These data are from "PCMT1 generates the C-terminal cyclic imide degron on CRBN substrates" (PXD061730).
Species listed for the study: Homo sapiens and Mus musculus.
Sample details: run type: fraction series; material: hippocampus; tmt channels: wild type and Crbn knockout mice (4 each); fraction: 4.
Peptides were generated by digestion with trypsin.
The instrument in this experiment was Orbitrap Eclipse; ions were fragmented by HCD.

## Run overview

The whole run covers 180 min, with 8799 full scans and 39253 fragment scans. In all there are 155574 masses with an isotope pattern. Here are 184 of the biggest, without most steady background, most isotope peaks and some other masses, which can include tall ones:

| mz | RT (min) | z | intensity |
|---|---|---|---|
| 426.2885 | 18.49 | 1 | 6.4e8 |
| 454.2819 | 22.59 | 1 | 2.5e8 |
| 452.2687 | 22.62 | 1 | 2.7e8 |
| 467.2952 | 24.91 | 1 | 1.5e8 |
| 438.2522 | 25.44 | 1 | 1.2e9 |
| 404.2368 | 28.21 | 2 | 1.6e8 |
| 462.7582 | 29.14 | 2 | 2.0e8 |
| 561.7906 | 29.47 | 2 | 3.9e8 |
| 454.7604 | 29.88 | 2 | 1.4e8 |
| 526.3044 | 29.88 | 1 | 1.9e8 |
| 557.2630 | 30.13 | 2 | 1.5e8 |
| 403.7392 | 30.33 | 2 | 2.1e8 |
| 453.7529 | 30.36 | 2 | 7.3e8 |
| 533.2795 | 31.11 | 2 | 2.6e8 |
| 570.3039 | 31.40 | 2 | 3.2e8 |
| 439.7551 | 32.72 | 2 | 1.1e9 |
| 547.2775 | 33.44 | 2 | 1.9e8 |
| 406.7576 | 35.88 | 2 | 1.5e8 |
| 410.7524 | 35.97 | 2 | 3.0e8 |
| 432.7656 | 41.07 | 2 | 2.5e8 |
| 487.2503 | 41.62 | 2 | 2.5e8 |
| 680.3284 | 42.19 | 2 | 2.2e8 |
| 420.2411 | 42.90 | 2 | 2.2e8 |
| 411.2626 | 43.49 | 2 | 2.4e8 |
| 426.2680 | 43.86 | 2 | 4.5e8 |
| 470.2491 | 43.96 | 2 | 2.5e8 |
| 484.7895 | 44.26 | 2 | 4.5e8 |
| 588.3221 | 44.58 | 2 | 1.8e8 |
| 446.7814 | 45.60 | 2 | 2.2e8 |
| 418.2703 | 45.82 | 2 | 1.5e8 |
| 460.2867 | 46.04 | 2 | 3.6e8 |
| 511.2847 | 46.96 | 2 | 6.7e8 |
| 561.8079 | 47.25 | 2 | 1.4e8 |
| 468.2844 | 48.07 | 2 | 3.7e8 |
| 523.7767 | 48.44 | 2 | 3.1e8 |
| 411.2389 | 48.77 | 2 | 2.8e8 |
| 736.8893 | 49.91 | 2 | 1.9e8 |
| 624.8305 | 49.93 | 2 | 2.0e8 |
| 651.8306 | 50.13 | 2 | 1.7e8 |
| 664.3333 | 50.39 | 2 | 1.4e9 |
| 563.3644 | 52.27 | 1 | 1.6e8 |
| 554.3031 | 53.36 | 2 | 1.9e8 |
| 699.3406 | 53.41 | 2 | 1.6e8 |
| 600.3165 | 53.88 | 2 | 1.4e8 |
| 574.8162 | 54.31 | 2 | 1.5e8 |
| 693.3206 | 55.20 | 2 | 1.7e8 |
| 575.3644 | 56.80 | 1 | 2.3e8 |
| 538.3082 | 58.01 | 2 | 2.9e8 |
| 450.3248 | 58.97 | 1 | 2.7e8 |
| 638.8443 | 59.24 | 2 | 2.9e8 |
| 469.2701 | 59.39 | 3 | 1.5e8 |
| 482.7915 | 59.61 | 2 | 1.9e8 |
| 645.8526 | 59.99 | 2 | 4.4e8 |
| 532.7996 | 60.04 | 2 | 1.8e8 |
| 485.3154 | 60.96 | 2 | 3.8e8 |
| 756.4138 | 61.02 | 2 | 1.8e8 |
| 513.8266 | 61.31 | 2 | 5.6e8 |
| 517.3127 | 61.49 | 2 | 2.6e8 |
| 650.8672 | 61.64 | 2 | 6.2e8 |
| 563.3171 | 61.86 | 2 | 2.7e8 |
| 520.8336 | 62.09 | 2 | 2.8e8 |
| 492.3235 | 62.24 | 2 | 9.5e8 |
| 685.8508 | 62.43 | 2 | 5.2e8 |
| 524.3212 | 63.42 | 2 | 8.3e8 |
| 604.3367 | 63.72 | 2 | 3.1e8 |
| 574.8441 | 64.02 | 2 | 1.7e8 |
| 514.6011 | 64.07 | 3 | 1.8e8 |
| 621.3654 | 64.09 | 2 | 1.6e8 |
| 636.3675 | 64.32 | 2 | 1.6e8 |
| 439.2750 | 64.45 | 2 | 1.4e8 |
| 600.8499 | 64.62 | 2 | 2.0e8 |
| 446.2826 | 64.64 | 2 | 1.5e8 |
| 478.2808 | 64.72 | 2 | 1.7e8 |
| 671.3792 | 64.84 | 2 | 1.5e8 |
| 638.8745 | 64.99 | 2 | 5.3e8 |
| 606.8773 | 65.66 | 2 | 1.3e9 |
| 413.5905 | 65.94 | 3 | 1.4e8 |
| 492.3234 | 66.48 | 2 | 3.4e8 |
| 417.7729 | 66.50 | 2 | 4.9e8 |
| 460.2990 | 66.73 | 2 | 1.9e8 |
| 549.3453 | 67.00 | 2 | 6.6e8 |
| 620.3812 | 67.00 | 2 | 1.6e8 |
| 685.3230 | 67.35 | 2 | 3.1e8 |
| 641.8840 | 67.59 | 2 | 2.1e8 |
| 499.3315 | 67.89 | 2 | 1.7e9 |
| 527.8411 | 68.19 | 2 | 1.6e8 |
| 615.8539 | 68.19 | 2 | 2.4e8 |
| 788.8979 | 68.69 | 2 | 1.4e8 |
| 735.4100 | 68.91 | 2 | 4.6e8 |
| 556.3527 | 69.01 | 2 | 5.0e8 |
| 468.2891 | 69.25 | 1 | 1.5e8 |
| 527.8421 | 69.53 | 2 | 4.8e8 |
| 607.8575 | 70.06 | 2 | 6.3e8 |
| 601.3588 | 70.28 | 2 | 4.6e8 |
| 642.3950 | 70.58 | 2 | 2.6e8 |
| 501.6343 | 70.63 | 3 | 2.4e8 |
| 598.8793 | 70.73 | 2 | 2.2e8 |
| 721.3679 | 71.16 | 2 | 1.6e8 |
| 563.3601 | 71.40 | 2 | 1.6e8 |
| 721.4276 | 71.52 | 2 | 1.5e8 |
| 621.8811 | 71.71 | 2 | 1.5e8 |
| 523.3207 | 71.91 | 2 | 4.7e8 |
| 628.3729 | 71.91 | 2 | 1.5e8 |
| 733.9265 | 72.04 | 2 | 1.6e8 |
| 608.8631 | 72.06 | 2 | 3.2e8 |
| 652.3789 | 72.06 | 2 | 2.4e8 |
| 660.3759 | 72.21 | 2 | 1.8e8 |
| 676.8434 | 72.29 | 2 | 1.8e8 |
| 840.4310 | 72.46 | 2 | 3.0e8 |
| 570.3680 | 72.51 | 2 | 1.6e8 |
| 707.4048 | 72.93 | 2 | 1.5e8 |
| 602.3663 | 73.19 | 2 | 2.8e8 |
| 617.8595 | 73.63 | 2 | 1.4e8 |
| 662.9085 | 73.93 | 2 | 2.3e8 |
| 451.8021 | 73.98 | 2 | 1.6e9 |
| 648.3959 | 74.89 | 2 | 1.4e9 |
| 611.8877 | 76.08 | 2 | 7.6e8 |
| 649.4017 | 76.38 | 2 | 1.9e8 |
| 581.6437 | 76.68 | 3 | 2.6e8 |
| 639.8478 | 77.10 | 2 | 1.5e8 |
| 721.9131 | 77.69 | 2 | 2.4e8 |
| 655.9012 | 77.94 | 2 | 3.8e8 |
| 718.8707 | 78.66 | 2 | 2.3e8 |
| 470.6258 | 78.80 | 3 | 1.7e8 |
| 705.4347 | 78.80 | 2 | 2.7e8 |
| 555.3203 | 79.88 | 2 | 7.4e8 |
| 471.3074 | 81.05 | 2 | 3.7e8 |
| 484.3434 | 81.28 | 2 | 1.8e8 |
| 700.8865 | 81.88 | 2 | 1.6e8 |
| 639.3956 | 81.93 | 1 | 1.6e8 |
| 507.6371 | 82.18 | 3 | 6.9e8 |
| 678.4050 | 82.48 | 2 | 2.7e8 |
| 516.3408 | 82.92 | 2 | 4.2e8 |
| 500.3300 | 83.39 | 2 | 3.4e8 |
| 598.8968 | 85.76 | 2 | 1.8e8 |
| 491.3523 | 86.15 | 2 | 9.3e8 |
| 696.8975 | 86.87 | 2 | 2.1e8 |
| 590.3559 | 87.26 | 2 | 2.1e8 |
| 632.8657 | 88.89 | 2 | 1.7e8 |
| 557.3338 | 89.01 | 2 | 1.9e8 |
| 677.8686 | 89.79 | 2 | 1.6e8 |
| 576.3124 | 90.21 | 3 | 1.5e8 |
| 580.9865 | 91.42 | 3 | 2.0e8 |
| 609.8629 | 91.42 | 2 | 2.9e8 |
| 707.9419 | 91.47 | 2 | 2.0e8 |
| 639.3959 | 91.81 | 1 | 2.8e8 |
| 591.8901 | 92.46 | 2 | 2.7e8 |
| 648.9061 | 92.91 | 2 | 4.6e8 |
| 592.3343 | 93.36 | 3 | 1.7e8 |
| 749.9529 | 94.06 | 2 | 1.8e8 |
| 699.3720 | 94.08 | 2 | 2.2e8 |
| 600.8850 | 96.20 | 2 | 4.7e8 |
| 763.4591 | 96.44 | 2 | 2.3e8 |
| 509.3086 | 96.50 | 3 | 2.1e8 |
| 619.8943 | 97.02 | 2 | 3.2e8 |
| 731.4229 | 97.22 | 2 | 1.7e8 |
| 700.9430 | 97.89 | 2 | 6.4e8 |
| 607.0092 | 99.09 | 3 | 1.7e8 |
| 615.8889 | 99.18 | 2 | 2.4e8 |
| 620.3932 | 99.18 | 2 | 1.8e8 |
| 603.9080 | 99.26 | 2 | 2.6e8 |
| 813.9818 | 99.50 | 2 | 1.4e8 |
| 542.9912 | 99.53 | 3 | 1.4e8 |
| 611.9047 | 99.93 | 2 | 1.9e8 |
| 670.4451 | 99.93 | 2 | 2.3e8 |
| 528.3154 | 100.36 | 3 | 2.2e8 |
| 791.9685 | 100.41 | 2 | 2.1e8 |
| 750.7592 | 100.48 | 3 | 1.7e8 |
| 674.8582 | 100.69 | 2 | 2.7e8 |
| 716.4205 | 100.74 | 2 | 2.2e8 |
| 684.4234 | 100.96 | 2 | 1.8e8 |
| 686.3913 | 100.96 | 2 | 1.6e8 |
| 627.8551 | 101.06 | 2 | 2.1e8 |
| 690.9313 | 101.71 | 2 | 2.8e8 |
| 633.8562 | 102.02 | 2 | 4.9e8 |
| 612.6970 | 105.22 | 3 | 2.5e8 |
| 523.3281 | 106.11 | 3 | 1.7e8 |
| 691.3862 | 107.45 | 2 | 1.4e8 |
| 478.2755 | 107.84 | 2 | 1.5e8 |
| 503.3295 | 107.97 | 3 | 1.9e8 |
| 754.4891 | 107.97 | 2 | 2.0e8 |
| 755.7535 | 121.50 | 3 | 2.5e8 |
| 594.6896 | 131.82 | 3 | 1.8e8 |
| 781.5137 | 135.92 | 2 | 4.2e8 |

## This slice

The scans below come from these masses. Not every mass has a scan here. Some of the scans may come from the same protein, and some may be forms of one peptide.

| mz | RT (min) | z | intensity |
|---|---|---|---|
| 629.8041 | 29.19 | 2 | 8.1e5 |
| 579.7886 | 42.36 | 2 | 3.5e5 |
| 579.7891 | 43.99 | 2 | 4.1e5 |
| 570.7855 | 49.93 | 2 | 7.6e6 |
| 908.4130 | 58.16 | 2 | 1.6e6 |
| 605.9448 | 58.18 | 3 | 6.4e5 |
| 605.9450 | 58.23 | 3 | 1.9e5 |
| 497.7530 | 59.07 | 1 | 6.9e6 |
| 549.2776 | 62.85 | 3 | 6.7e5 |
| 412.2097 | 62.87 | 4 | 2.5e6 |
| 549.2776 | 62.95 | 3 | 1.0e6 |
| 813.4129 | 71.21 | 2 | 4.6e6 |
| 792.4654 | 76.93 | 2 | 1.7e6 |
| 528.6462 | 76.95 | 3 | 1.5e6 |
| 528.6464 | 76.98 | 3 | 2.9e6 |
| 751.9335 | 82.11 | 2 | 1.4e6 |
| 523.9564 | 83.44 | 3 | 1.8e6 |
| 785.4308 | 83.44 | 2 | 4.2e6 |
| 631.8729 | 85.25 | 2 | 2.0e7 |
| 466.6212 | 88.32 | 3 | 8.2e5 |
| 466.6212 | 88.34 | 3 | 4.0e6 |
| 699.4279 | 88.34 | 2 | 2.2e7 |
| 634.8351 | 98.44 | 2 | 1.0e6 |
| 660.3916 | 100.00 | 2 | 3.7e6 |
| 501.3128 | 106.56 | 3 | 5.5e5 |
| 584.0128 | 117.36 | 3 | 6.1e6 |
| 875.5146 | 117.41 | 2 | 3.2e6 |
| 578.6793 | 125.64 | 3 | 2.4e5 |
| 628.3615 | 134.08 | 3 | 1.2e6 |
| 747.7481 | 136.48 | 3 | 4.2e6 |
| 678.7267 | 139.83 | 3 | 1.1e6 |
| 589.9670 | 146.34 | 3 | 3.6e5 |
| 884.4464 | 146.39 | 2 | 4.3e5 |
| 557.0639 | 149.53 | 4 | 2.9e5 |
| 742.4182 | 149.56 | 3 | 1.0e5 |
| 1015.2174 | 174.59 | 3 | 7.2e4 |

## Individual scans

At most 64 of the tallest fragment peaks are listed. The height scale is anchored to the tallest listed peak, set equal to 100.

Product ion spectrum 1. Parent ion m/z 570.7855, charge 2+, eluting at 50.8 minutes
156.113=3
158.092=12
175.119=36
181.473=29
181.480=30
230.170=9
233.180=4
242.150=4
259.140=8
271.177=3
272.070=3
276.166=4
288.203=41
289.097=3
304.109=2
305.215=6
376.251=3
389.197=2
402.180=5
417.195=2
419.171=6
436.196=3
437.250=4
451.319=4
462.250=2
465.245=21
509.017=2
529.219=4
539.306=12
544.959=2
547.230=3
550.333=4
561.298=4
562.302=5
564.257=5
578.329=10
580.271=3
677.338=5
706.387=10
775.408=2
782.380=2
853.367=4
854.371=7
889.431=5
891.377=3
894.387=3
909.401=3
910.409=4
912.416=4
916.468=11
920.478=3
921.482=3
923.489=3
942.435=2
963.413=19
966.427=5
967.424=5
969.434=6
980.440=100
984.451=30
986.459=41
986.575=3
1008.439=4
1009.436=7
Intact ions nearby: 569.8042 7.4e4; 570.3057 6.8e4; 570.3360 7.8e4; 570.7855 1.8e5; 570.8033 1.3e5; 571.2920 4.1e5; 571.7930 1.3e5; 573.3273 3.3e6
Sequences that fit:
  [+304.2071]-C[+57.0215]DSADLR - 80%
Peak assignments: y1-NH3 158.092 | y1 175.119 | y2-NH3 271.177 | y2 288.203 | intact tag 305.215 | a1 437.250 | b1 465.245 | y5 561.298 | b2 580.271 | b5 853.367

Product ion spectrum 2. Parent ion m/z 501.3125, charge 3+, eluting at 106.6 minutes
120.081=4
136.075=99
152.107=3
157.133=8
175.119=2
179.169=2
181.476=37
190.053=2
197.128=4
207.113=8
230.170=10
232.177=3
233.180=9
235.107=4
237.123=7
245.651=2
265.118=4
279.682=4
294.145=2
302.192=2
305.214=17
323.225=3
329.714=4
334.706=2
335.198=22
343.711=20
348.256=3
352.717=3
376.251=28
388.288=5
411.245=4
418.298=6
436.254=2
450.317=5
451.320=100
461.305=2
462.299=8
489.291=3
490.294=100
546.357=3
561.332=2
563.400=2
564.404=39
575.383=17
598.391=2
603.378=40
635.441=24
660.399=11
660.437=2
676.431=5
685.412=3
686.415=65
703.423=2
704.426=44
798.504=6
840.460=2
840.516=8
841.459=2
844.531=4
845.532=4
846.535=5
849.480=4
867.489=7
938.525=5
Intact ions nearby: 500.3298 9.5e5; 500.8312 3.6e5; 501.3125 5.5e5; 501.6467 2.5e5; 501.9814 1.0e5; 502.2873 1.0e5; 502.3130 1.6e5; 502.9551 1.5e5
Sequences that fit:
  [+304.2071]-ANLTYAIK[+304.2071] - 99%
Peak assignments: imm. Y 136.075 | internal YA-CO 207.113 | internal YA 235.107 | internal TY-CO 237.123 | internal TY 265.118 | intact tag 305.214 | a1 348.256 | b1 376.251 | y1 451.320 | a2 462.299 | b2 490.294 | y2 564.404 | a3 575.383 | b3 603.378 | y3 635.441 | a4 676.431 | b4-H2O 686.415 | b4 704.426 | y4 798.504 | b5-H2O 849.480 | b5 867.489 | b6 938.525

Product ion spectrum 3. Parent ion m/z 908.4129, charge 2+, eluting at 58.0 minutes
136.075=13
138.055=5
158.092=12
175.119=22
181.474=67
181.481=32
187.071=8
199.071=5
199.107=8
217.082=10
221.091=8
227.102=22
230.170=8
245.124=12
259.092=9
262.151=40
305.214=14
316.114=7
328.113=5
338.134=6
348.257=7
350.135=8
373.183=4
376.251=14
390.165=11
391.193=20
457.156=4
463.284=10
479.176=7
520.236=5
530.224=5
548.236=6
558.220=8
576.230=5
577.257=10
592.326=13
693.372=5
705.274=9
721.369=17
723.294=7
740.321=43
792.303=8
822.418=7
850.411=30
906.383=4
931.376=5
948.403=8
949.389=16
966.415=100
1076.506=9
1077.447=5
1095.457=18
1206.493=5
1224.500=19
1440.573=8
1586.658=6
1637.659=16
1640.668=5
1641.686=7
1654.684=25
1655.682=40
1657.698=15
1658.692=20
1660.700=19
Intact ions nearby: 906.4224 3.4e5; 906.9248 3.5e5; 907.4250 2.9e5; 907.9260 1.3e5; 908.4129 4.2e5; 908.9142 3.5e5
Sequences that fit:
  [+304.2071]-ASEEEPEYGEESR - 99%
Peak assignments: imm. Y 136.075 | y1-NH3 158.092 | y1 175.119 | internal GE 187.071 | internal SE-H2O 199.071 | internal EP-CO 199.107 | internal SE 217.082 | internal YG 221.091 | internal EP 227.102 | y2-NH3 245.124 | internal EE 259.092 | y2 262.151 | intact tag 305.214 | internal GEE 316.114 | a1 348.257 | internal EYG 350.135 | y3-H2O 373.183 | b1 376.251 | internal PEY 390.165 | y3 391.193 | b2 463.284 | internal EYGE 479.176 | y4 520.236 | y9²⁺ 548.236 | internal PEYGE 576.230 | y5 577.257 | b3 592.326 | a4 693.372 | internal PEYGEE 705.274 | b4 721.369 | y6-NH3 723.294 | y6 740.321 | a5 822.418 | b5 850.411 | y8-H2O 948.403 | y8-NH3 949.389 | y8 966.415 | b7 1076.506 | y9-H2O 1077.447 | y9 1095.457 | y10-H2O 1206.493 | y10 1224.500 | y12 1440.573

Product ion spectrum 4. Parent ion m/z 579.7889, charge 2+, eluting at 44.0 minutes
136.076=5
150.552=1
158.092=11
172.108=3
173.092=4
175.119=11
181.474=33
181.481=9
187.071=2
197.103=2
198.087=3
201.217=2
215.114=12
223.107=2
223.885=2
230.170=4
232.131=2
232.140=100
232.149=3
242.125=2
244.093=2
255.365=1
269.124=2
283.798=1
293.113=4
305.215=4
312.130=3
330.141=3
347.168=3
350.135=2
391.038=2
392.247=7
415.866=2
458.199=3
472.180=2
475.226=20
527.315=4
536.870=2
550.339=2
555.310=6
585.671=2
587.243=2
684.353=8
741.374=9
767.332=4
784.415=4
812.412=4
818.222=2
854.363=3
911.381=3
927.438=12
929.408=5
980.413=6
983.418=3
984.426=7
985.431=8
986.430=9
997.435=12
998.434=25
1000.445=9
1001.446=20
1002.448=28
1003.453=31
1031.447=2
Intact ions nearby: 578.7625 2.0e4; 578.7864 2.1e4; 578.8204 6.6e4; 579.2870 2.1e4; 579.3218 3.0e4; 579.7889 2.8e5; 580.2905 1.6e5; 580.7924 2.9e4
Sequences that fit:
  [+304.2071]-SYEGAN[+0.9840]GR - 99%
Peak assignments: imm. Y 136.076 | y1-NH3 158.092 | y1 175.119 | internal EG 187.071 | y2-NH3 215.114 | y2 232.140 | internal GAN[+0.9840] 244.093 | internal YE 293.113 | intact tag 305.215 | y3-NH3 330.141 | y3 347.168 | internal YEG 350.135 | b1 392.247 | y5-NH3 458.199 | y5 475.226 | a2 527.315 | b2 555.310 | y6-NH3 587.243 | b3 684.353 | b4 741.374 | y7 767.332 | a5 784.415 | b5 812.412 | b6 927.438

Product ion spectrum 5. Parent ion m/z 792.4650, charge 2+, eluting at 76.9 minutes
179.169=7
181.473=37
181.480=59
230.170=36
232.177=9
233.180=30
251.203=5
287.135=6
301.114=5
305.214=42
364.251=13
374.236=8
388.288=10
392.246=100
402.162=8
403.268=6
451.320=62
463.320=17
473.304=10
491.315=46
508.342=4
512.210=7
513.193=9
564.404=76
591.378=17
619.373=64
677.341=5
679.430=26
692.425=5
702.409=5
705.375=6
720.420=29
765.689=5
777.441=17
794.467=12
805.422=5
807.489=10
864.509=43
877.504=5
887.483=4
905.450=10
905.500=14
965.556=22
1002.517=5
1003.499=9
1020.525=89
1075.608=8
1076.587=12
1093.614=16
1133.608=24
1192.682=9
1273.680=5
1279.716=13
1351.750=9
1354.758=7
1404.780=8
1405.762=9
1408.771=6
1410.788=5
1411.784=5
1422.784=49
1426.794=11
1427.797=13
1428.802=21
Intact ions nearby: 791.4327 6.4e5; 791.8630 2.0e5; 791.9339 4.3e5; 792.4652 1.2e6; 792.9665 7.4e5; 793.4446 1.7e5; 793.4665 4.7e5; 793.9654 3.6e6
Sequences that fit:
  [+304.2071]-SVQTGQDLK[+304.2071] - 99%
Peak assignments: internal QTG 287.135 | internal GQD 301.114 | intact tag 305.214 | a1 364.251 | b1 392.246 | internal TGQD 402.162 | y1 451.320 | a2 463.320 | b2-H2O 473.304 | b2 491.315 | y2 564.404 | a3 591.378 | b3 619.373 | y3 679.430 | a4 692.425 | b4-H2O 702.409 | b4 720.420 | b5 777.441 | y4 807.489 | y5 864.509 | a6 877.504 | b6-H2O 887.483 | b6 905.500 | y6 965.556 | b7-H2O 1002.517 | b7-NH3 1003.499 | b7 1020.525 | y7-H2O 1075.608 | y7-NH3 1076.587 | y7 1093.614 | b8 1133.608 | y8 1192.682

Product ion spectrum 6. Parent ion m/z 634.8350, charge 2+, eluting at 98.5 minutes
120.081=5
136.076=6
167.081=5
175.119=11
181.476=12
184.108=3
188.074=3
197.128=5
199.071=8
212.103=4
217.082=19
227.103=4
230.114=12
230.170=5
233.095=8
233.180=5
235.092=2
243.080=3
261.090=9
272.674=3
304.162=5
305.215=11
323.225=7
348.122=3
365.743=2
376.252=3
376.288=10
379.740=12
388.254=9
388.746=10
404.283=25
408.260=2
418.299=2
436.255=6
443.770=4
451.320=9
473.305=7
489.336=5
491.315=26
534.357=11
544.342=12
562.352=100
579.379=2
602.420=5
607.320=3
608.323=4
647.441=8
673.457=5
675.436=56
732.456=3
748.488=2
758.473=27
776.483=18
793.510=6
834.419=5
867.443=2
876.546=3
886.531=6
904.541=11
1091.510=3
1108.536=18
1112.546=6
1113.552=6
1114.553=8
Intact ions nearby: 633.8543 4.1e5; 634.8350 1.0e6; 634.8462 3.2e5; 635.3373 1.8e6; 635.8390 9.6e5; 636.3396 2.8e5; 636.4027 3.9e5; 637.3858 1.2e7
Sequences that fit:
  [+304.2071]-MPEFGVER - 90%
Peak assignments: imm. F 120.081 | y1 175.119 | y2 304.162 | intact tag 305.215 | a1 408.260 | b1 436.255 | y5 607.320

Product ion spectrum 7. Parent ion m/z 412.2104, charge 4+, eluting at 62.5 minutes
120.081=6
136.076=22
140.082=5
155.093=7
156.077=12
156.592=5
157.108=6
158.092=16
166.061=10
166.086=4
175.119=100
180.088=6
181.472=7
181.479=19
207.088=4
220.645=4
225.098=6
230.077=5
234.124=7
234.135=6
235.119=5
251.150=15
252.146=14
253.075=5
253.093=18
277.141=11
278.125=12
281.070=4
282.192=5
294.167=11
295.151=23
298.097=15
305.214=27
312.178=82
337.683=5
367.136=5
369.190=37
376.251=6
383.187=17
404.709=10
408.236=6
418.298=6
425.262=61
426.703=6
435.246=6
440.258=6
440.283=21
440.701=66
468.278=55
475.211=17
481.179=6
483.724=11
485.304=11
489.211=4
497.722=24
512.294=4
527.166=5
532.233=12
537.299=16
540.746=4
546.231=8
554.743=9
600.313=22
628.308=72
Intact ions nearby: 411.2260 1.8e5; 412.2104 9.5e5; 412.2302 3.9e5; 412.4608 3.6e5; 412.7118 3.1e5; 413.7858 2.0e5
Sequences that fit:
  [+304.2071]-YC[+57.0215]HDNNIIHR - 99%
Peak assignments: imm. Y 136.076 | y2²⁺ 156.592 | y1-H2O 157.108 | y1-NH3 158.092 | y1 175.119 | internal HD-CO 225.098 | internal DN 230.077 | internal IH 251.150 | internal HD 253.093 | y2-H2O 294.167 | y2-NH3 295.151 | internal C[+57.0215]H 298.097 | intact tag 305.214 | y2 312.178 | internal HDN 367.136 | b3²⁺ 383.187 | y3-NH3 408.236 | y3 425.262 | a1 440.283 | b4²⁺ 440.701 | b1 468.278 | internal HDNN 481.179 | b5-NH3²⁺ 489.211 | b5²⁺ 497.722 | internal C[+57.0215]HDN 527.166 | b6-NH3²⁺ 546.231 | b6²⁺ 554.743 | a2 600.313 | b2 628.308

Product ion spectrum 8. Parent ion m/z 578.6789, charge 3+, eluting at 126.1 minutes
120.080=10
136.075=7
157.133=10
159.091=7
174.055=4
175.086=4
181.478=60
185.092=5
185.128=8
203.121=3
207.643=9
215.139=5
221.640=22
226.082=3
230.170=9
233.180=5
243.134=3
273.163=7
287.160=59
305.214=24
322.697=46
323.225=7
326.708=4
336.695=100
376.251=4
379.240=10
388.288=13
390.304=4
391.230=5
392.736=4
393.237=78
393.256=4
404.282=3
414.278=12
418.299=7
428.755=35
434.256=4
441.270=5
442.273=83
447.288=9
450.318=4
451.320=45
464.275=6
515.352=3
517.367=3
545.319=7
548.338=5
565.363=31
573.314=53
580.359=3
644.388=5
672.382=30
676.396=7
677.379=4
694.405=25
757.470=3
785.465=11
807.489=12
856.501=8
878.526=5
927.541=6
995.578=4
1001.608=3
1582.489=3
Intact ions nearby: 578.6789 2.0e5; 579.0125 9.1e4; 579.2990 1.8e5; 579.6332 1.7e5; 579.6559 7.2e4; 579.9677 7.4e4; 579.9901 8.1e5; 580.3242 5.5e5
Sequences that fit:
  [+304.2071]-HMVLAALENK[+304.2071] - 99%
Peak assignments: internal LA-CO 157.133 | internal LA 185.128 | internal LE-CO 215.139 | b1²⁺ 221.640 | internal LE 243.134 | b2²⁺ 287.160 | intact tag 305.214 | b3²⁺ 336.695 | b4²⁺ 393.237 | a1 414.278 | b5²⁺ 428.755 | b1 442.273 | y1 451.320 | b6²⁺ 464.275 | a2 545.319 | y2-NH3 548.338 | y2 565.363 | b2 573.314 | a3 644.388 | b3 672.382 | y3-H2O 676.396 | y3-NH3 677.379 | y3 694.405 | a4 757.470 | b4 785.465 | y4 807.489 | b5 856.501 | y5 878.526 | b6 927.541

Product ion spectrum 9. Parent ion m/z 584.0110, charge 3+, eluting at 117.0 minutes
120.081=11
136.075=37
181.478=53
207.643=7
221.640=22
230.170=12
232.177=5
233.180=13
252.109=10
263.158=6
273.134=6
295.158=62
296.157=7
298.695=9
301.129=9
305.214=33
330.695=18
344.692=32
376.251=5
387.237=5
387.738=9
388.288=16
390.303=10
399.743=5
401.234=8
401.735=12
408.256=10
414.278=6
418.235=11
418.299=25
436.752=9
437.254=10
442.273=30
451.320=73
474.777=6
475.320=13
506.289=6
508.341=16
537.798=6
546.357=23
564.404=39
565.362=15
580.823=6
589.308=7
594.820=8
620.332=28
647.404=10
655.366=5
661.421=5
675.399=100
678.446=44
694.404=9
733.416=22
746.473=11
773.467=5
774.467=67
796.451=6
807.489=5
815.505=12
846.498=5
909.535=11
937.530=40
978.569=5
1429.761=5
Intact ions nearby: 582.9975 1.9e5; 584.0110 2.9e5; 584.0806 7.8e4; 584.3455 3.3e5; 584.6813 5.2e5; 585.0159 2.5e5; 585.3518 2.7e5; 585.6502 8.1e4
Compared with scan 8, this peptide measures about 16.00 Da heavier. Shared peaks include that scan's b1, b1²⁺, y1, y2, y3 and y4. Shifted by that mass, divided by the ion's charge: that scan's b2 to 589.308, b2²⁺ to 295.158, b3²⁺ to 344.692, b4²⁺ to 401.234, b5²⁺ to 436.752.
Sequences that fit:
  [+304.2071]-HM[+15.9949]VLAALENK[+304.2071] - 99%
Peak assignments: b1²⁺ 221.640 | b2²⁺ 295.158 | intact tag 305.214 | b3²⁺ 344.692 | b4²⁺ 401.234 | a1 414.278 | b5²⁺ 436.752 | b5²⁺ M+1 437.254 | b1 442.273 | y1 451.320 | y2 565.362 | b2 589.308 | y3 694.404 | y4 807.489

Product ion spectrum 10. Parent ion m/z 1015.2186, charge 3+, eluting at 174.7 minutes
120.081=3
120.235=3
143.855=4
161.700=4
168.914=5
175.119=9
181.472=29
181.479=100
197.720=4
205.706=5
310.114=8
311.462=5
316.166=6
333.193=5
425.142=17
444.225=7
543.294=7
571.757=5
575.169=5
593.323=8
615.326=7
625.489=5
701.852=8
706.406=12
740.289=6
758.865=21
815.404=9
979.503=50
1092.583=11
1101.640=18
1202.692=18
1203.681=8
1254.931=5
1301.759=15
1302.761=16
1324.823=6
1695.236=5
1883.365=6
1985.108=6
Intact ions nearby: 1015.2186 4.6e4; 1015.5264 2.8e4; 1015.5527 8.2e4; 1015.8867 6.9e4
Sequences that fit:
  [+304.2071]-NSSIASDIHGDDLIVTPFAQVLASLR - 90%
Peak assignments: imm. F 120.081 | y1 175.119 | internal HGD 310.114 | internal PFA 316.166 | internal HGDD 425.142 | internal PFAQ 444.225 | internal PFAQV 543.294 | b3 593.323 | b9²⁺ 615.326 | b4 706.406 | b12²⁺ 758.865 | b13²⁺ 815.404 | b7 979.503 | b8 1092.583 | y10 1101.640 | y11 1202.692 | y12 1301.759 | y12 M+1 1302.761

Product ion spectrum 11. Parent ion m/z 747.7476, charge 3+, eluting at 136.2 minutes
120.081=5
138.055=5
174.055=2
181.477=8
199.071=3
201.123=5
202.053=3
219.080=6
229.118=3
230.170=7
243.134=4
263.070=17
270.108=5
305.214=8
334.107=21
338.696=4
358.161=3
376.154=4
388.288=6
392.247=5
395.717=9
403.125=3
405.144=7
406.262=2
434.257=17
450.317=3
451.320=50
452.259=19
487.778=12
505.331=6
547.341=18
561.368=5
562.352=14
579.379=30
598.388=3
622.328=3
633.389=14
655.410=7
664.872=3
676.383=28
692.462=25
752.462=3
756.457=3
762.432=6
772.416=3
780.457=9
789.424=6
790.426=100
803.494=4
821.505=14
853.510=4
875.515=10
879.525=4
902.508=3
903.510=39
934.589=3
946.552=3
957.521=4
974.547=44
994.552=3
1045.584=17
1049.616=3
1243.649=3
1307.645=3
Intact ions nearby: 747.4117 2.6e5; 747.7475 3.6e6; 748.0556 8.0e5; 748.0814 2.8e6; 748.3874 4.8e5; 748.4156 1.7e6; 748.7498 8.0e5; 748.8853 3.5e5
Sequences that fit:
  [+304.2071]-ELENLAAM[+15.9949]DLELQK[+304.2071] - 99%
Peak assignments: internal DL-CO 201.123 | internal AM[+15.9949] 219.080 | internal DL 229.118 | internal LE 243.134 | internal M[+15.9949]D 263.070 | intact tag 305.214 | internal AM[+15.9949]D 334.107 | internal DLE 358.161 | internal M[+15.9949]DL 376.154 | internal AAM[+15.9949]D 405.144 | a1 406.262 | b1 434.257 | y1 451.320 | b2 547.341 | y2-H2O 561.368 | y2-NH3 562.352 | y2 579.379 | b3 676.383 | y3 692.462 | a4 762.432 | b4-H2O 772.416 | b4 790.426 | y4-H2O 803.494 | y4 821.505 | a5 875.515 | b5 903.510 | y5 934.589 | a6 946.552 | b6-NH3 957.521 | b6 974.547 | b7 1045.584 | y6 1049.616 | b9-CH4SO 1243.649 | b9 1307.645

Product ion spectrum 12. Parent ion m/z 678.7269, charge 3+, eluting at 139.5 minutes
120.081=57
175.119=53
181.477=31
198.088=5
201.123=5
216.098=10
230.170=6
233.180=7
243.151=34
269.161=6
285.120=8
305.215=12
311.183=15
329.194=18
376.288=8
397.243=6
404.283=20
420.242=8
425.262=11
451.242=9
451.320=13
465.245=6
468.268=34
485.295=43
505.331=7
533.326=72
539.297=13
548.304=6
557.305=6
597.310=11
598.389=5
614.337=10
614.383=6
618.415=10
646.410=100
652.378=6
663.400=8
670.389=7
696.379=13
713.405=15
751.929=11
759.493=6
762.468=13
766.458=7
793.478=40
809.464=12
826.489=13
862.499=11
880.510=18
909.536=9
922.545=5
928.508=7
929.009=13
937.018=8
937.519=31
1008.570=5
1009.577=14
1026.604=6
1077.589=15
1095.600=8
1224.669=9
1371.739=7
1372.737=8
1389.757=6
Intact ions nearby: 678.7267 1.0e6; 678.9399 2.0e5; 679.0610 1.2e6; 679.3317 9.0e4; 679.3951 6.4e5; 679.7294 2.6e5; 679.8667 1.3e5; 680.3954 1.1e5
Sequences that fit:
  [+304.2071]-VEIFSQSLLVEPGRR - 99%
Peak assignments: imm. F 120.081 | y1 175.119 | internal SQ-H2O 198.088 | internal SL 201.123 | internal SQ 216.098 | y4²⁺ 243.151 | intact tag 305.215 | internal PGR 311.183 | a1 376.288 | b1 404.283 | y4-NH3 468.268 | y4 485.295 | a2 505.331 | b2 533.326 | y5-NH3 597.310 | y5 614.337 | a3 618.415 | b3 646.410 | y6-NH3 696.379 | y6 713.405 | b4 793.478 | y7-NH3 809.464 | y7 826.489 | b5-H2O 862.499 | b5 880.510 | y8-NH3 922.545 | b6 1008.570 | y9-NH3 1009.577 | y9 1026.604 | b7-H2O 1077.589 | b7 1095.600 | y11-NH3 1224.669 | y12-NH3 1371.739 | y12-NH3 M+1 1372.737

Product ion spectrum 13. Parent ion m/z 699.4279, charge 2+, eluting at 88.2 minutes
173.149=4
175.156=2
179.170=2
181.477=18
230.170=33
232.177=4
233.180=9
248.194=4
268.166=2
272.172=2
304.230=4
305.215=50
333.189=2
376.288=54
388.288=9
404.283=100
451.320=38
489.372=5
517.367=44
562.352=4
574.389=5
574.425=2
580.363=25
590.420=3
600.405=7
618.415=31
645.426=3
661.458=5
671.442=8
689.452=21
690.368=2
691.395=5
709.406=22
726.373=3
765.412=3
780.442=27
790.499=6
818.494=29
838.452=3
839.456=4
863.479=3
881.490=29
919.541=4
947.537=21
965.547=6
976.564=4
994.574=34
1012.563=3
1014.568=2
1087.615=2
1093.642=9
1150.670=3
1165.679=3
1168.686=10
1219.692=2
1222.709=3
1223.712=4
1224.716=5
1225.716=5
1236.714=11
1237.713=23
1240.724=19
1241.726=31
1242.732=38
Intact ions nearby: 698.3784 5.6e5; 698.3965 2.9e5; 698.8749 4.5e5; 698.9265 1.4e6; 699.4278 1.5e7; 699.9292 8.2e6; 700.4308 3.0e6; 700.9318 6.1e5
Sequences that fit:
  [+304.2071]-VLTAEEK[+304.2071] - 95%
Peak assignments: intact tag 305.215 | a1 376.288 | b1 404.283 | y1 451.320 | a2 489.372 | b2 517.367 | y2-H2O 562.352 | y2 580.363 | a3 590.420 | b3-H2O 600.405 | b3 618.415 | a4 661.458 | b4-H2O 671.442 | b4 689.452 | y3-H2O 691.395 | y3 709.406 | y4 780.442 | a5 790.499 | b5 818.494 | y5-H2O 863.479 | y5 881.490 | a6 919.541 | b6 947.537 | y6-H2O 976.564 | y6 994.574

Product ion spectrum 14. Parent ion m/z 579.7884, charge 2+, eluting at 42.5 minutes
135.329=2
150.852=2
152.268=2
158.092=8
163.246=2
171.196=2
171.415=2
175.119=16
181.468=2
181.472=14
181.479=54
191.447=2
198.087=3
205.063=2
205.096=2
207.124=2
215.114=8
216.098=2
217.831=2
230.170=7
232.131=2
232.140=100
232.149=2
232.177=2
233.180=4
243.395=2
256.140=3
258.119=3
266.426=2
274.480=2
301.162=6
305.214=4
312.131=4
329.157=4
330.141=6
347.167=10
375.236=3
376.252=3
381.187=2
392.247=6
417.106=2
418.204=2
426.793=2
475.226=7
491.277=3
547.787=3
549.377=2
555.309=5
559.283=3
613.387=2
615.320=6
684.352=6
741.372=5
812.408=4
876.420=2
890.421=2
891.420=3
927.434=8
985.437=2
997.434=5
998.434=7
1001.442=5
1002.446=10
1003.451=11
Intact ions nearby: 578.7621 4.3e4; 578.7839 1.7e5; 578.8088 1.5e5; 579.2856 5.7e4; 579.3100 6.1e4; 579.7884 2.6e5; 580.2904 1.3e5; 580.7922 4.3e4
The same precursor as scan 4. The peaks in common include scan 4's b3, b4, b5, b6, y1, y2, y3 and y5.
Sequences that fit:
  [+304.2071]-SYEGAN[+0.9840]GR - 99%
Peak assignments: y1-NH3 158.092 | y1 175.119 | y2-NH3 215.114 | y2 232.140 | intact tag 305.214 | y3-H2O 329.157 | y3-NH3 330.141 | y3 347.167 | b1 392.247 | y4 418.204 | y5 475.226 | b2 555.309 | b3 684.352 | b4 741.372 | b5 812.408 | b6 927.434

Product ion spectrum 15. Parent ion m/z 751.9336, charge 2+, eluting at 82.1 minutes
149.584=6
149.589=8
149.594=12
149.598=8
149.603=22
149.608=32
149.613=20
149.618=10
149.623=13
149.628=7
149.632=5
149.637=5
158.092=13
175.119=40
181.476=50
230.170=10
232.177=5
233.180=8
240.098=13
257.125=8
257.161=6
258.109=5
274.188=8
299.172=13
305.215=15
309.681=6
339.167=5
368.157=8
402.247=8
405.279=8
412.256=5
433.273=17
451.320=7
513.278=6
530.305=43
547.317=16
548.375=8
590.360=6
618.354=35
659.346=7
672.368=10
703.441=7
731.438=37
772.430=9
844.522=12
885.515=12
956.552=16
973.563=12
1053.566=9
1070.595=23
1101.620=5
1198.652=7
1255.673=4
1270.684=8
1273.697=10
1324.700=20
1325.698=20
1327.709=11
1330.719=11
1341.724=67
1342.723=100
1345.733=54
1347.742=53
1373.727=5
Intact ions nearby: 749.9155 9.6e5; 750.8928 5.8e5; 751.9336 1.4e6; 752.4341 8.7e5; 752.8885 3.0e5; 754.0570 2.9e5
Sequences that fit:
  [+304.2071]-QNALLEQQVR - 99%
Peak assignments: y1-NH3 158.092 | y1 175.119 | y2-NH3 257.161 | y2 274.188 | internal NAL 299.172 | intact tag 305.215 | y3 402.247 | a1 405.279 | internal NALL 412.256 | b1 433.273 | y4-NH3 513.278 | y4 530.305 | b2 547.317 | a3 590.360 | b3 618.354 | y5 659.346 | a4 703.441 | b4 731.438 | y6 772.430 | b5 844.522 | y7 885.515 | y8 956.552 | b6 973.563 | y9-NH3 1053.566 | y9 1070.595 | b7 1101.620

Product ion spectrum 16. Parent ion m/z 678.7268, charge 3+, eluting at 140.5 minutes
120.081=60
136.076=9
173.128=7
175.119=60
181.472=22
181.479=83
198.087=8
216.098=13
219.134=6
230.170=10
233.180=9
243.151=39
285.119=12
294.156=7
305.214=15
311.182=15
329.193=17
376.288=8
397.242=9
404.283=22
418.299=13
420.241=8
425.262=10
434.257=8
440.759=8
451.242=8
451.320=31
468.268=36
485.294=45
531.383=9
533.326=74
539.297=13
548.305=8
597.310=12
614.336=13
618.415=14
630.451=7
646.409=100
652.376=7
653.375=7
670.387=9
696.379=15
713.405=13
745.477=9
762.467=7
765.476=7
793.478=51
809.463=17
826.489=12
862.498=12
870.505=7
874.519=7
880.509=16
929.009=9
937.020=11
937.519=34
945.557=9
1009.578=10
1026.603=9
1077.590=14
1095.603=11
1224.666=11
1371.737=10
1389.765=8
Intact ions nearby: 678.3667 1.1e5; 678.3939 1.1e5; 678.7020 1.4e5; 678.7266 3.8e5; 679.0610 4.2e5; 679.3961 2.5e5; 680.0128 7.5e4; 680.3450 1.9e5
The same precursor as scan 12. Shared peaks include scan 12's b7, y1, y4, y4²⁺, y5, y6, y7 and y9.
Sequences that fit:
  [+304.2071]-VEIFSQSLLVEPGRR - 99%
Peak assignments: imm. F 120.081 | y1 175.119 | internal SQ-H2O 198.087 | internal SQ 216.098 | y4²⁺ 243.151 | intact tag 305.214 | internal PGR 311.182 | a1 376.288 | b1 404.283 | y4-NH3 468.268 | y4 485.294 | b2 533.326 | y5-NH3 597.310 | y5 614.336 | a3 618.415 | b3 646.409 | y6-NH3 696.379 | y6 713.405 | b4 793.478 | y7-NH3 809.463 | y7 826.489 | b5-H2O 862.498 | b5 880.509 | y9-NH3 1009.578 | y9 1026.603 | b7-H2O 1077.590 | b7 1095.603 | y11-NH3 1224.666 | y12-NH3 1371.737

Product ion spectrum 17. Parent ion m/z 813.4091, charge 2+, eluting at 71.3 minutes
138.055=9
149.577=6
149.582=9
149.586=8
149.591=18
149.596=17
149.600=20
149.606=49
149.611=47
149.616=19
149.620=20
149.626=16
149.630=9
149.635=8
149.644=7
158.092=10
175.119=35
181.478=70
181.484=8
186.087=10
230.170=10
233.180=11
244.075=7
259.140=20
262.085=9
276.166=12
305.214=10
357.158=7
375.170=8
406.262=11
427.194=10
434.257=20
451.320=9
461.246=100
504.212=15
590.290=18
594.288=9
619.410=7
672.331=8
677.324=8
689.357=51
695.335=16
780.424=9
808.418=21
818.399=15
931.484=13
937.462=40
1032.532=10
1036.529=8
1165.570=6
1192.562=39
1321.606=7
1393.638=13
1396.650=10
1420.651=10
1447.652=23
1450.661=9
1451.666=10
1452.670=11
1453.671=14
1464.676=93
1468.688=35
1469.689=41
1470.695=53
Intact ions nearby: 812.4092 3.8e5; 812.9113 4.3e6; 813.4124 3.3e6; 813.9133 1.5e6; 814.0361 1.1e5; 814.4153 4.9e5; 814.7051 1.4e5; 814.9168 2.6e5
Sequences that fit:
  [+304.2071]-EC[+57.0215]TLEVEGQTR - 99%
Peak assignments: y1-NH3 158.092 | y1 175.119 | y2-NH3 259.140 | y2 276.166 | intact tag 305.214 | internal C[+57.0215]TL-H2O 357.158 | internal C[+57.0215]TL 375.170 | a1 406.262 | b1 434.257 | y4 461.246 | internal C[+57.0215]TLE 504.212 | y5 590.290 | b2 594.288 | y6-NH3 672.331 | b3-H2O 677.324 | y6 689.357 | b3 695.335 | a4 780.424 | b4 808.418 | y7 818.399 | y8 931.484 | b5 937.462 | y9 1032.532 | b6 1036.529 | b7 1165.570 | y10 1192.562

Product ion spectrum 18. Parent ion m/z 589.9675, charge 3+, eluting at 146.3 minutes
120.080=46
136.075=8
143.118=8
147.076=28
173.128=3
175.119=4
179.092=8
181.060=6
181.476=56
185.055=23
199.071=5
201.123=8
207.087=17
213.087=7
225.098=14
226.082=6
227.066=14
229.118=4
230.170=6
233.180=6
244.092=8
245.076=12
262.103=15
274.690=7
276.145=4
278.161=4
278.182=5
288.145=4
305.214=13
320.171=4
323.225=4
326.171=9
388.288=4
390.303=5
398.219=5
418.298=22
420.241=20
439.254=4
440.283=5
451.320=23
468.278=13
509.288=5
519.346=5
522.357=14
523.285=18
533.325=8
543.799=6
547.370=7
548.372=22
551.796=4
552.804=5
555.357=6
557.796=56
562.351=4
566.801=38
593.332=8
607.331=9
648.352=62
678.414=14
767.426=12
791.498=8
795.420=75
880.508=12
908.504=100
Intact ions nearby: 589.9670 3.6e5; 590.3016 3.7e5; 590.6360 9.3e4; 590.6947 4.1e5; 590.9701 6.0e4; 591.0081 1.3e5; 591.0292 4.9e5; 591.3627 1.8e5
Sequences that fit:
  [+304.2071]-DLDFLHSVFQDQ - 99%
Peak assignments: imm. F 120.080 | y1 147.076 | internal LD-CO 201.123 | internal HS-H2O 207.087 | internal HS 225.098 | internal LD 229.118 | y2-H2O 244.092 | y2-NH3 245.076 | y2 262.103 | intact tag 305.214 | internal FLH 398.219 | b1 420.241 | b6²⁺ 523.285 | b2 533.325 | b7-H2O²⁺ 557.796 | b7²⁺ 566.801 | b8-H2O²⁺ 607.331 | b3 648.352 | a4 767.426 | b4 795.420 | a5 880.508 | b5 908.504

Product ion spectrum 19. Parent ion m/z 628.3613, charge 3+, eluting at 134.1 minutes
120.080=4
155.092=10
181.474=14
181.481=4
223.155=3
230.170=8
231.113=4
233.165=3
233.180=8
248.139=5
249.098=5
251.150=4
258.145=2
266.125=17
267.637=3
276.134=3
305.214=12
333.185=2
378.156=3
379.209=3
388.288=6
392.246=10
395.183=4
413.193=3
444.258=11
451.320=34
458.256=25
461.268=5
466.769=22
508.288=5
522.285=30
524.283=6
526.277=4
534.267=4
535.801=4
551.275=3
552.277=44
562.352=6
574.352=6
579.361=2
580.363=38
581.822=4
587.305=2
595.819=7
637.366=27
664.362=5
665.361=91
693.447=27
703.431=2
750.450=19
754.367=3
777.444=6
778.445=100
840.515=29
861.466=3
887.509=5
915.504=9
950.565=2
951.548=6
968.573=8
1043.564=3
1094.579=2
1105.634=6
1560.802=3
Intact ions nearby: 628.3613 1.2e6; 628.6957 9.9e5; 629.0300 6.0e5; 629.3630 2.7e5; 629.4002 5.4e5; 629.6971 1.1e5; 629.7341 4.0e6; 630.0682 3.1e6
Sequences that fit:
  [+304.2071]-SC[+57.0215]LLHQFIEK[+304.2071] - 99%
Peak assignments: imm. F 120.080 | internal LH-CO 223.155 | internal QF-CO 248.139 | internal LH 251.150 | internal HQ 266.125 | internal QF 276.134 | intact tag 305.214 | internal LHQ 379.209 | b1 392.246 | internal HQF 413.193 | y1 451.320 | b5²⁺ 458.256 | b6²⁺ 522.285 | a2 524.283 | internal LHQF 526.277 | b2-H2O 534.267 | b2 552.277 | y2-H2O 562.352 | y2 580.363 | b7-NH3²⁺ 587.305 | b7²⁺ 595.819 | a3 637.366 | b3 665.361 | y3 693.447 | a4 750.450 | b4 778.445 | y4 840.515 | a5 887.509 | b5 915.504 | y5-H2O 950.565 | y5-NH3 951.548 | y5 968.573 | b6 1043.564 | y6 1105.634

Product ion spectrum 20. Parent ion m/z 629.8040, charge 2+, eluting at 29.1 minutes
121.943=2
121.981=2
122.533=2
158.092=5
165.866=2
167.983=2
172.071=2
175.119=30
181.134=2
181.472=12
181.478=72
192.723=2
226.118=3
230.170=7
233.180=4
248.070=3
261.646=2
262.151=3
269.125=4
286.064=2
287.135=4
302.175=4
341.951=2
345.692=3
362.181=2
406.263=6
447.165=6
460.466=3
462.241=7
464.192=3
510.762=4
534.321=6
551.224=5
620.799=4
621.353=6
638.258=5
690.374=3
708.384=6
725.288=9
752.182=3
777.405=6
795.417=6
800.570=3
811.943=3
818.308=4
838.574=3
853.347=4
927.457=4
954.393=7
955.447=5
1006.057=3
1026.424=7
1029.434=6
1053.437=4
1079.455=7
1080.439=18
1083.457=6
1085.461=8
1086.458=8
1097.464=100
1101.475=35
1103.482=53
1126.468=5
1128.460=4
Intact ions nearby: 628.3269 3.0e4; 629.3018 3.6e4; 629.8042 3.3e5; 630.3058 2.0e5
Sequences that fit:
  [+304.2071]-TQSSSC[+57.0215]ER - 99%
Peak assignments: y1-NH3 158.092 | y1 175.119 | y2-NH3 287.135 | b1 406.263 | y3-NH3 447.165 | y3 464.192 | b2 534.321 | y4 551.224 | parent-H2O²⁺ 620.799 | b3 621.353 | y5 638.258 | b4-H2O 690.374 | b4 708.384 | y6 725.288 | b5-H2O 777.405 | b5 795.417 | y7 853.347 | a6 927.457 | b6 955.447

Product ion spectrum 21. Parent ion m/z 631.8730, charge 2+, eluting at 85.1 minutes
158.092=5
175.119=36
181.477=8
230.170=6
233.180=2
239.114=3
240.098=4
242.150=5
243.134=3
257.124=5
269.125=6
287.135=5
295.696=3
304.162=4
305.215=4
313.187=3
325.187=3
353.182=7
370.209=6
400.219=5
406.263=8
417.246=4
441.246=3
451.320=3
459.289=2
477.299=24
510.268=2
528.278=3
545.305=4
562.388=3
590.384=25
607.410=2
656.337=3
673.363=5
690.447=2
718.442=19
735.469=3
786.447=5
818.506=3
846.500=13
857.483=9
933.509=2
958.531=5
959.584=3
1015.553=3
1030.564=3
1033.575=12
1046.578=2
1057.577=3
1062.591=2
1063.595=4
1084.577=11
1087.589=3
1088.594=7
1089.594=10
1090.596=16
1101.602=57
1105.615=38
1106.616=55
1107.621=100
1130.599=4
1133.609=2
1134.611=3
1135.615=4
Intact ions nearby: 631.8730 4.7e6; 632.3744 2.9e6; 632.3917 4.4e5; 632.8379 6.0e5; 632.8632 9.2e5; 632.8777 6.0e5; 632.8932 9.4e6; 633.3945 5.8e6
Sequences that fit:
  [+304.2071]-TALQQLER - 99%
Peak assignments: y1-NH3 158.092 | y1 175.119 | y2-NH3 287.135 | y2 304.162 | intact tag 305.215 | internal ALQ 313.187 | internal LQQ 370.209 | y3-NH3 400.219 | b1 406.263 | y3 417.246 | internal ALQQ 441.246 | b2-H2O 459.289 | b2 477.299 | y4-NH3 528.278 | y4 545.305 | a3 562.388 | b3 590.384 | y5-NH3 656.337 | y5 673.363 | a4 690.447 | b4 718.442 | y6 786.447 | a5 818.506 | b5 846.500 | y7 857.483 | b6 959.584

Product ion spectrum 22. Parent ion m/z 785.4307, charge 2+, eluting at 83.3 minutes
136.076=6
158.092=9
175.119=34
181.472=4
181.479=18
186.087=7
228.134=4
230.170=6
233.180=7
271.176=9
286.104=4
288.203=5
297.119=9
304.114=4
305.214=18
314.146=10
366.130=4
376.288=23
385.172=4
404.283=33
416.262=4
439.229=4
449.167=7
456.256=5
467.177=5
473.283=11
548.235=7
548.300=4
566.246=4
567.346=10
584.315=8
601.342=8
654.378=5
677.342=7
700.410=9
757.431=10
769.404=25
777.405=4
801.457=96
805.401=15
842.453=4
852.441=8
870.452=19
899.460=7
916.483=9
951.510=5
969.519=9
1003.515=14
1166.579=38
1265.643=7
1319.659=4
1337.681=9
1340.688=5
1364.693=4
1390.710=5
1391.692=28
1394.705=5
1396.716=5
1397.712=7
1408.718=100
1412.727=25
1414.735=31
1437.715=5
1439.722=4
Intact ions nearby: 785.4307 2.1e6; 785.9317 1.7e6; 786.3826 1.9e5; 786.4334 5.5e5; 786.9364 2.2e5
Sequences that fit:
  [+304.2071]-VYSDTVQGQLR - 99%
Peak assignments: imm. Y 136.076 | y1-NH3 158.092 | y1 175.119 | internal QG 186.087 | internal VQ 228.134 | y2-NH3 271.176 | internal SDT-H2O 286.104 | y2 288.203 | internal SDT 304.114 | intact tag 305.214 | internal QGQ 314.146 | internal YSD 366.130 | a1 376.288 | b1 404.283 | y3 416.262 | y4-NH3 456.256 | internal YSDT 467.177 | y4 473.283 | b2 567.346 | y5-NH3 584.315 | y5 601.342 | b3 654.378 | y6 700.410 | b4 769.404 | y7 801.457 | a5 842.453 | b5-H2O 852.441 | b5 870.452 | y8-NH3 899.460 | y8 916.483 | b6-H2O 951.510 | b6 969.519 | y9 1003.515 | y10 1166.579 | b9-NH3 1265.643

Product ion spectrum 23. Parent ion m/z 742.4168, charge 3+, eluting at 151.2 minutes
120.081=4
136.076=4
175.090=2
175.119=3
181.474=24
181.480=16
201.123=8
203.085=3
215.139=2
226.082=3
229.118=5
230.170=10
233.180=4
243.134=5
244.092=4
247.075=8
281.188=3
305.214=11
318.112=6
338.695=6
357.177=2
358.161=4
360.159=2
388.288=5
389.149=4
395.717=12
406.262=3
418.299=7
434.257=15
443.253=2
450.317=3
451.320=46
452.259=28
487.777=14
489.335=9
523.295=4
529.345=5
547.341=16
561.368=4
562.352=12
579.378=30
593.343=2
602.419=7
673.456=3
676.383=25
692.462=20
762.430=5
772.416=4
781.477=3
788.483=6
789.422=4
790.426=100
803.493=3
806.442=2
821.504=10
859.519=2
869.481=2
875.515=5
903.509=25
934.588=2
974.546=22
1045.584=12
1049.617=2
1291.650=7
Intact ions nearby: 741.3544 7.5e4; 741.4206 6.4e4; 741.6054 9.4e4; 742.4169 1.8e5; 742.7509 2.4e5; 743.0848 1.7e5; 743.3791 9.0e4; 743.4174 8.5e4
Against scan 11, this peptide measures about 15.99 Da lighter. Recurring here: scan 11's b6, b7, y1, y2, y3, y4, y5 and y6. Moved by the same mass: scan 11's b9 to 1291.650.
Sequences that fit:
  [+304.2071]-ELENLAAMDLELQK[+304.2071] - 99%
Peak assignments: internal AM-CO 175.090 | internal DL-CO 201.123 | internal AM 203.085 | internal LE-CO 215.139 | internal EN-H2O 226.082 | internal DL 229.118 | internal LE 243.134 | internal EN 244.092 | internal MD 247.075 | intact tag 305.214 | internal AMD 318.112 | internal LEN 357.177 | internal DLE 358.161 | internal MDL 360.159 | internal AAMD 389.149 | a1 406.262 | b1 434.257 | y1 451.320 | b2 547.341 | y2-H2O 561.368 | y2-NH3 562.352 | y2 579.378 | b3 676.383 | y3 692.462 | a4 762.430 | b4-H2O 772.416 | b4 790.426 | y4-H2O 803.493 | y4 821.504 | a5 875.515 | b5 903.509 | y5 934.588 | b6 974.546 | b7 1045.584 | y6 1049.617 | b9 1291.650

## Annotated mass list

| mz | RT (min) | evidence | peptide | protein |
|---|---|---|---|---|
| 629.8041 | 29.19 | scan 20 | [+304.2071]-TQSSSC[+57.0215]ER | Cask |
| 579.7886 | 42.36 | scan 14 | [+304.2071]-SYEGAN[+0.9840]GR | Chgb |
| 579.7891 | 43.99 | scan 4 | [+304.2071]-SYEGAN[+0.9840]GR | Chgb |
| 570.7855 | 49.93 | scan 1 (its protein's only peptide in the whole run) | [+304.2071]-C[+57.0215]DSADLR (uncertain) | Bclaf1, if the peptide is right (rests on one peptide) |
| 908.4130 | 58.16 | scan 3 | [+304.2071]-ASEEEPEYGEESR | Chgb |
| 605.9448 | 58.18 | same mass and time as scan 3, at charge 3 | [+304.2071]-ASEEEPEYGEESR | Chgb |
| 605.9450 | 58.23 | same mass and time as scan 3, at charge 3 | [+304.2071]-ASEEEPEYGEESR | Chgb |
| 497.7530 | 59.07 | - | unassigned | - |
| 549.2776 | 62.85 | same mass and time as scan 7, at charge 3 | [+304.2071]-YC[+57.0215]HDNNIIHR | Cask |
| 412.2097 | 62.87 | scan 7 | [+304.2071]-YC[+57.0215]HDNNIIHR | Cask |
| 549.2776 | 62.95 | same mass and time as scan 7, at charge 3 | [+304.2071]-YC[+57.0215]HDNNIIHR | Cask |
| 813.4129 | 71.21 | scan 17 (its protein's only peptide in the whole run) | [+304.2071]-EC[+57.0215]TLEVEGQTR | Vps8 (rests on one peptide) |
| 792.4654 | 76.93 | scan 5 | [+304.2071]-SVQTGQDLK[+304.2071] | Eif2b1 |
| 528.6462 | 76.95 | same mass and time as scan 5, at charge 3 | [+304.2071]-SVQTGQDLK[+304.2071] | Eif2b1 |
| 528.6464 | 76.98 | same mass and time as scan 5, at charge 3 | [+304.2071]-SVQTGQDLK[+304.2071] | Eif2b1 |
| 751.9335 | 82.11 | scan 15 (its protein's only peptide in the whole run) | [+304.2071]-QNALLEQQVR | Max (rests on one peptide) |
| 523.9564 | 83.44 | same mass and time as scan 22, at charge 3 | [+304.2071]-VYSDTVQGQLR | Nfasc |
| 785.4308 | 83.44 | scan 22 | [+304.2071]-VYSDTVQGQLR | Nfasc |
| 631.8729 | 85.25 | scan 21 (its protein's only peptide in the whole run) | [+304.2071]-TALQQLER | Pde1b (rests on one peptide) |
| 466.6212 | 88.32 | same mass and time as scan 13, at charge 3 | [+304.2071]-VLTAEEK[+304.2071] | Chgb (or a close relative) |
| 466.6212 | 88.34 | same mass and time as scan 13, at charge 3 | [+304.2071]-VLTAEEK[+304.2071] | Chgb (or a close relative) |
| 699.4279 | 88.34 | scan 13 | [+304.2071]-VLTAEEK[+304.2071] | Chgb (or a close relative) |
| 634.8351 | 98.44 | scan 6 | [+304.2071]-MPEFGVER | Ecsit |
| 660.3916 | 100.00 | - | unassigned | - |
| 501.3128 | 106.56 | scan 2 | [+304.2071]-ANLTYAIK[+304.2071] | Eif2b1 |
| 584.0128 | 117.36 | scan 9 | [+304.2071]-HM[+15.9949]VLAALENK[+304.2071] | Naa10 |
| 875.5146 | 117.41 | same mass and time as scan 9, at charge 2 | [+304.2071]-HM[+15.9949]VLAALENK[+304.2071] | Naa10 |
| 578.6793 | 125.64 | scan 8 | [+304.2071]-HMVLAALENK[+304.2071] | Naa10 |
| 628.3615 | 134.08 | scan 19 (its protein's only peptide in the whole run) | [+304.2071]-SC[+57.0215]LLHQFIEK[+304.2071] | Rab4a (rests on one peptide) |
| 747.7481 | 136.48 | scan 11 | [+304.2071]-ELENLAAM[+15.9949]DLELQK[+304.2071] | Chgb |
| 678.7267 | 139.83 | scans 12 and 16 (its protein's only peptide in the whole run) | [+304.2071]-VEIFSQSLLVEPGRR | Mapt (rests on one peptide) |
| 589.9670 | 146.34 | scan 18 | [+304.2071]-DLDFLHSVFQDQ | Cask |
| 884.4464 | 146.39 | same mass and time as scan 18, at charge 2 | [+304.2071]-DLDFLHSVFQDQ | Cask |
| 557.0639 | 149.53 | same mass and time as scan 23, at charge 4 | [+304.2071]-ELENLAAMDLELQK[+304.2071] | Chgb |
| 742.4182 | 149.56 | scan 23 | [+304.2071]-ELENLAAMDLELQK[+304.2071] | Chgb |
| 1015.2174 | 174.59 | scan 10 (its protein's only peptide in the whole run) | [+304.2071]-NSSIASDIHGDDLIVTPFAQVLASLR | Pde4d (rests on one peptide) |

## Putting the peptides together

- Scans 2 and 5: 2 peptides of Translation initiation factor eIF2B subunit alpha (Eif2b1, Q99LC8). These scans cover residues 47-54 and 259-267 of its 305 residues.
- Scans 3, 4, 11, 13, 14 and 23: 4 peptides of Secretogranin-1 (Chgb, P16014). These scans cover residues 341-353, 408-415, 647-653 and 655-668 of its 677 residues. 1 of the peptides could also come from a close relative.
- Scans 7, 18 and 20: 3 peptides of Peripheral plasma membrane protein CASK (Cask, O70589). These scans cover residues 131-140, 367-378 and 573-580 of its 926 residues.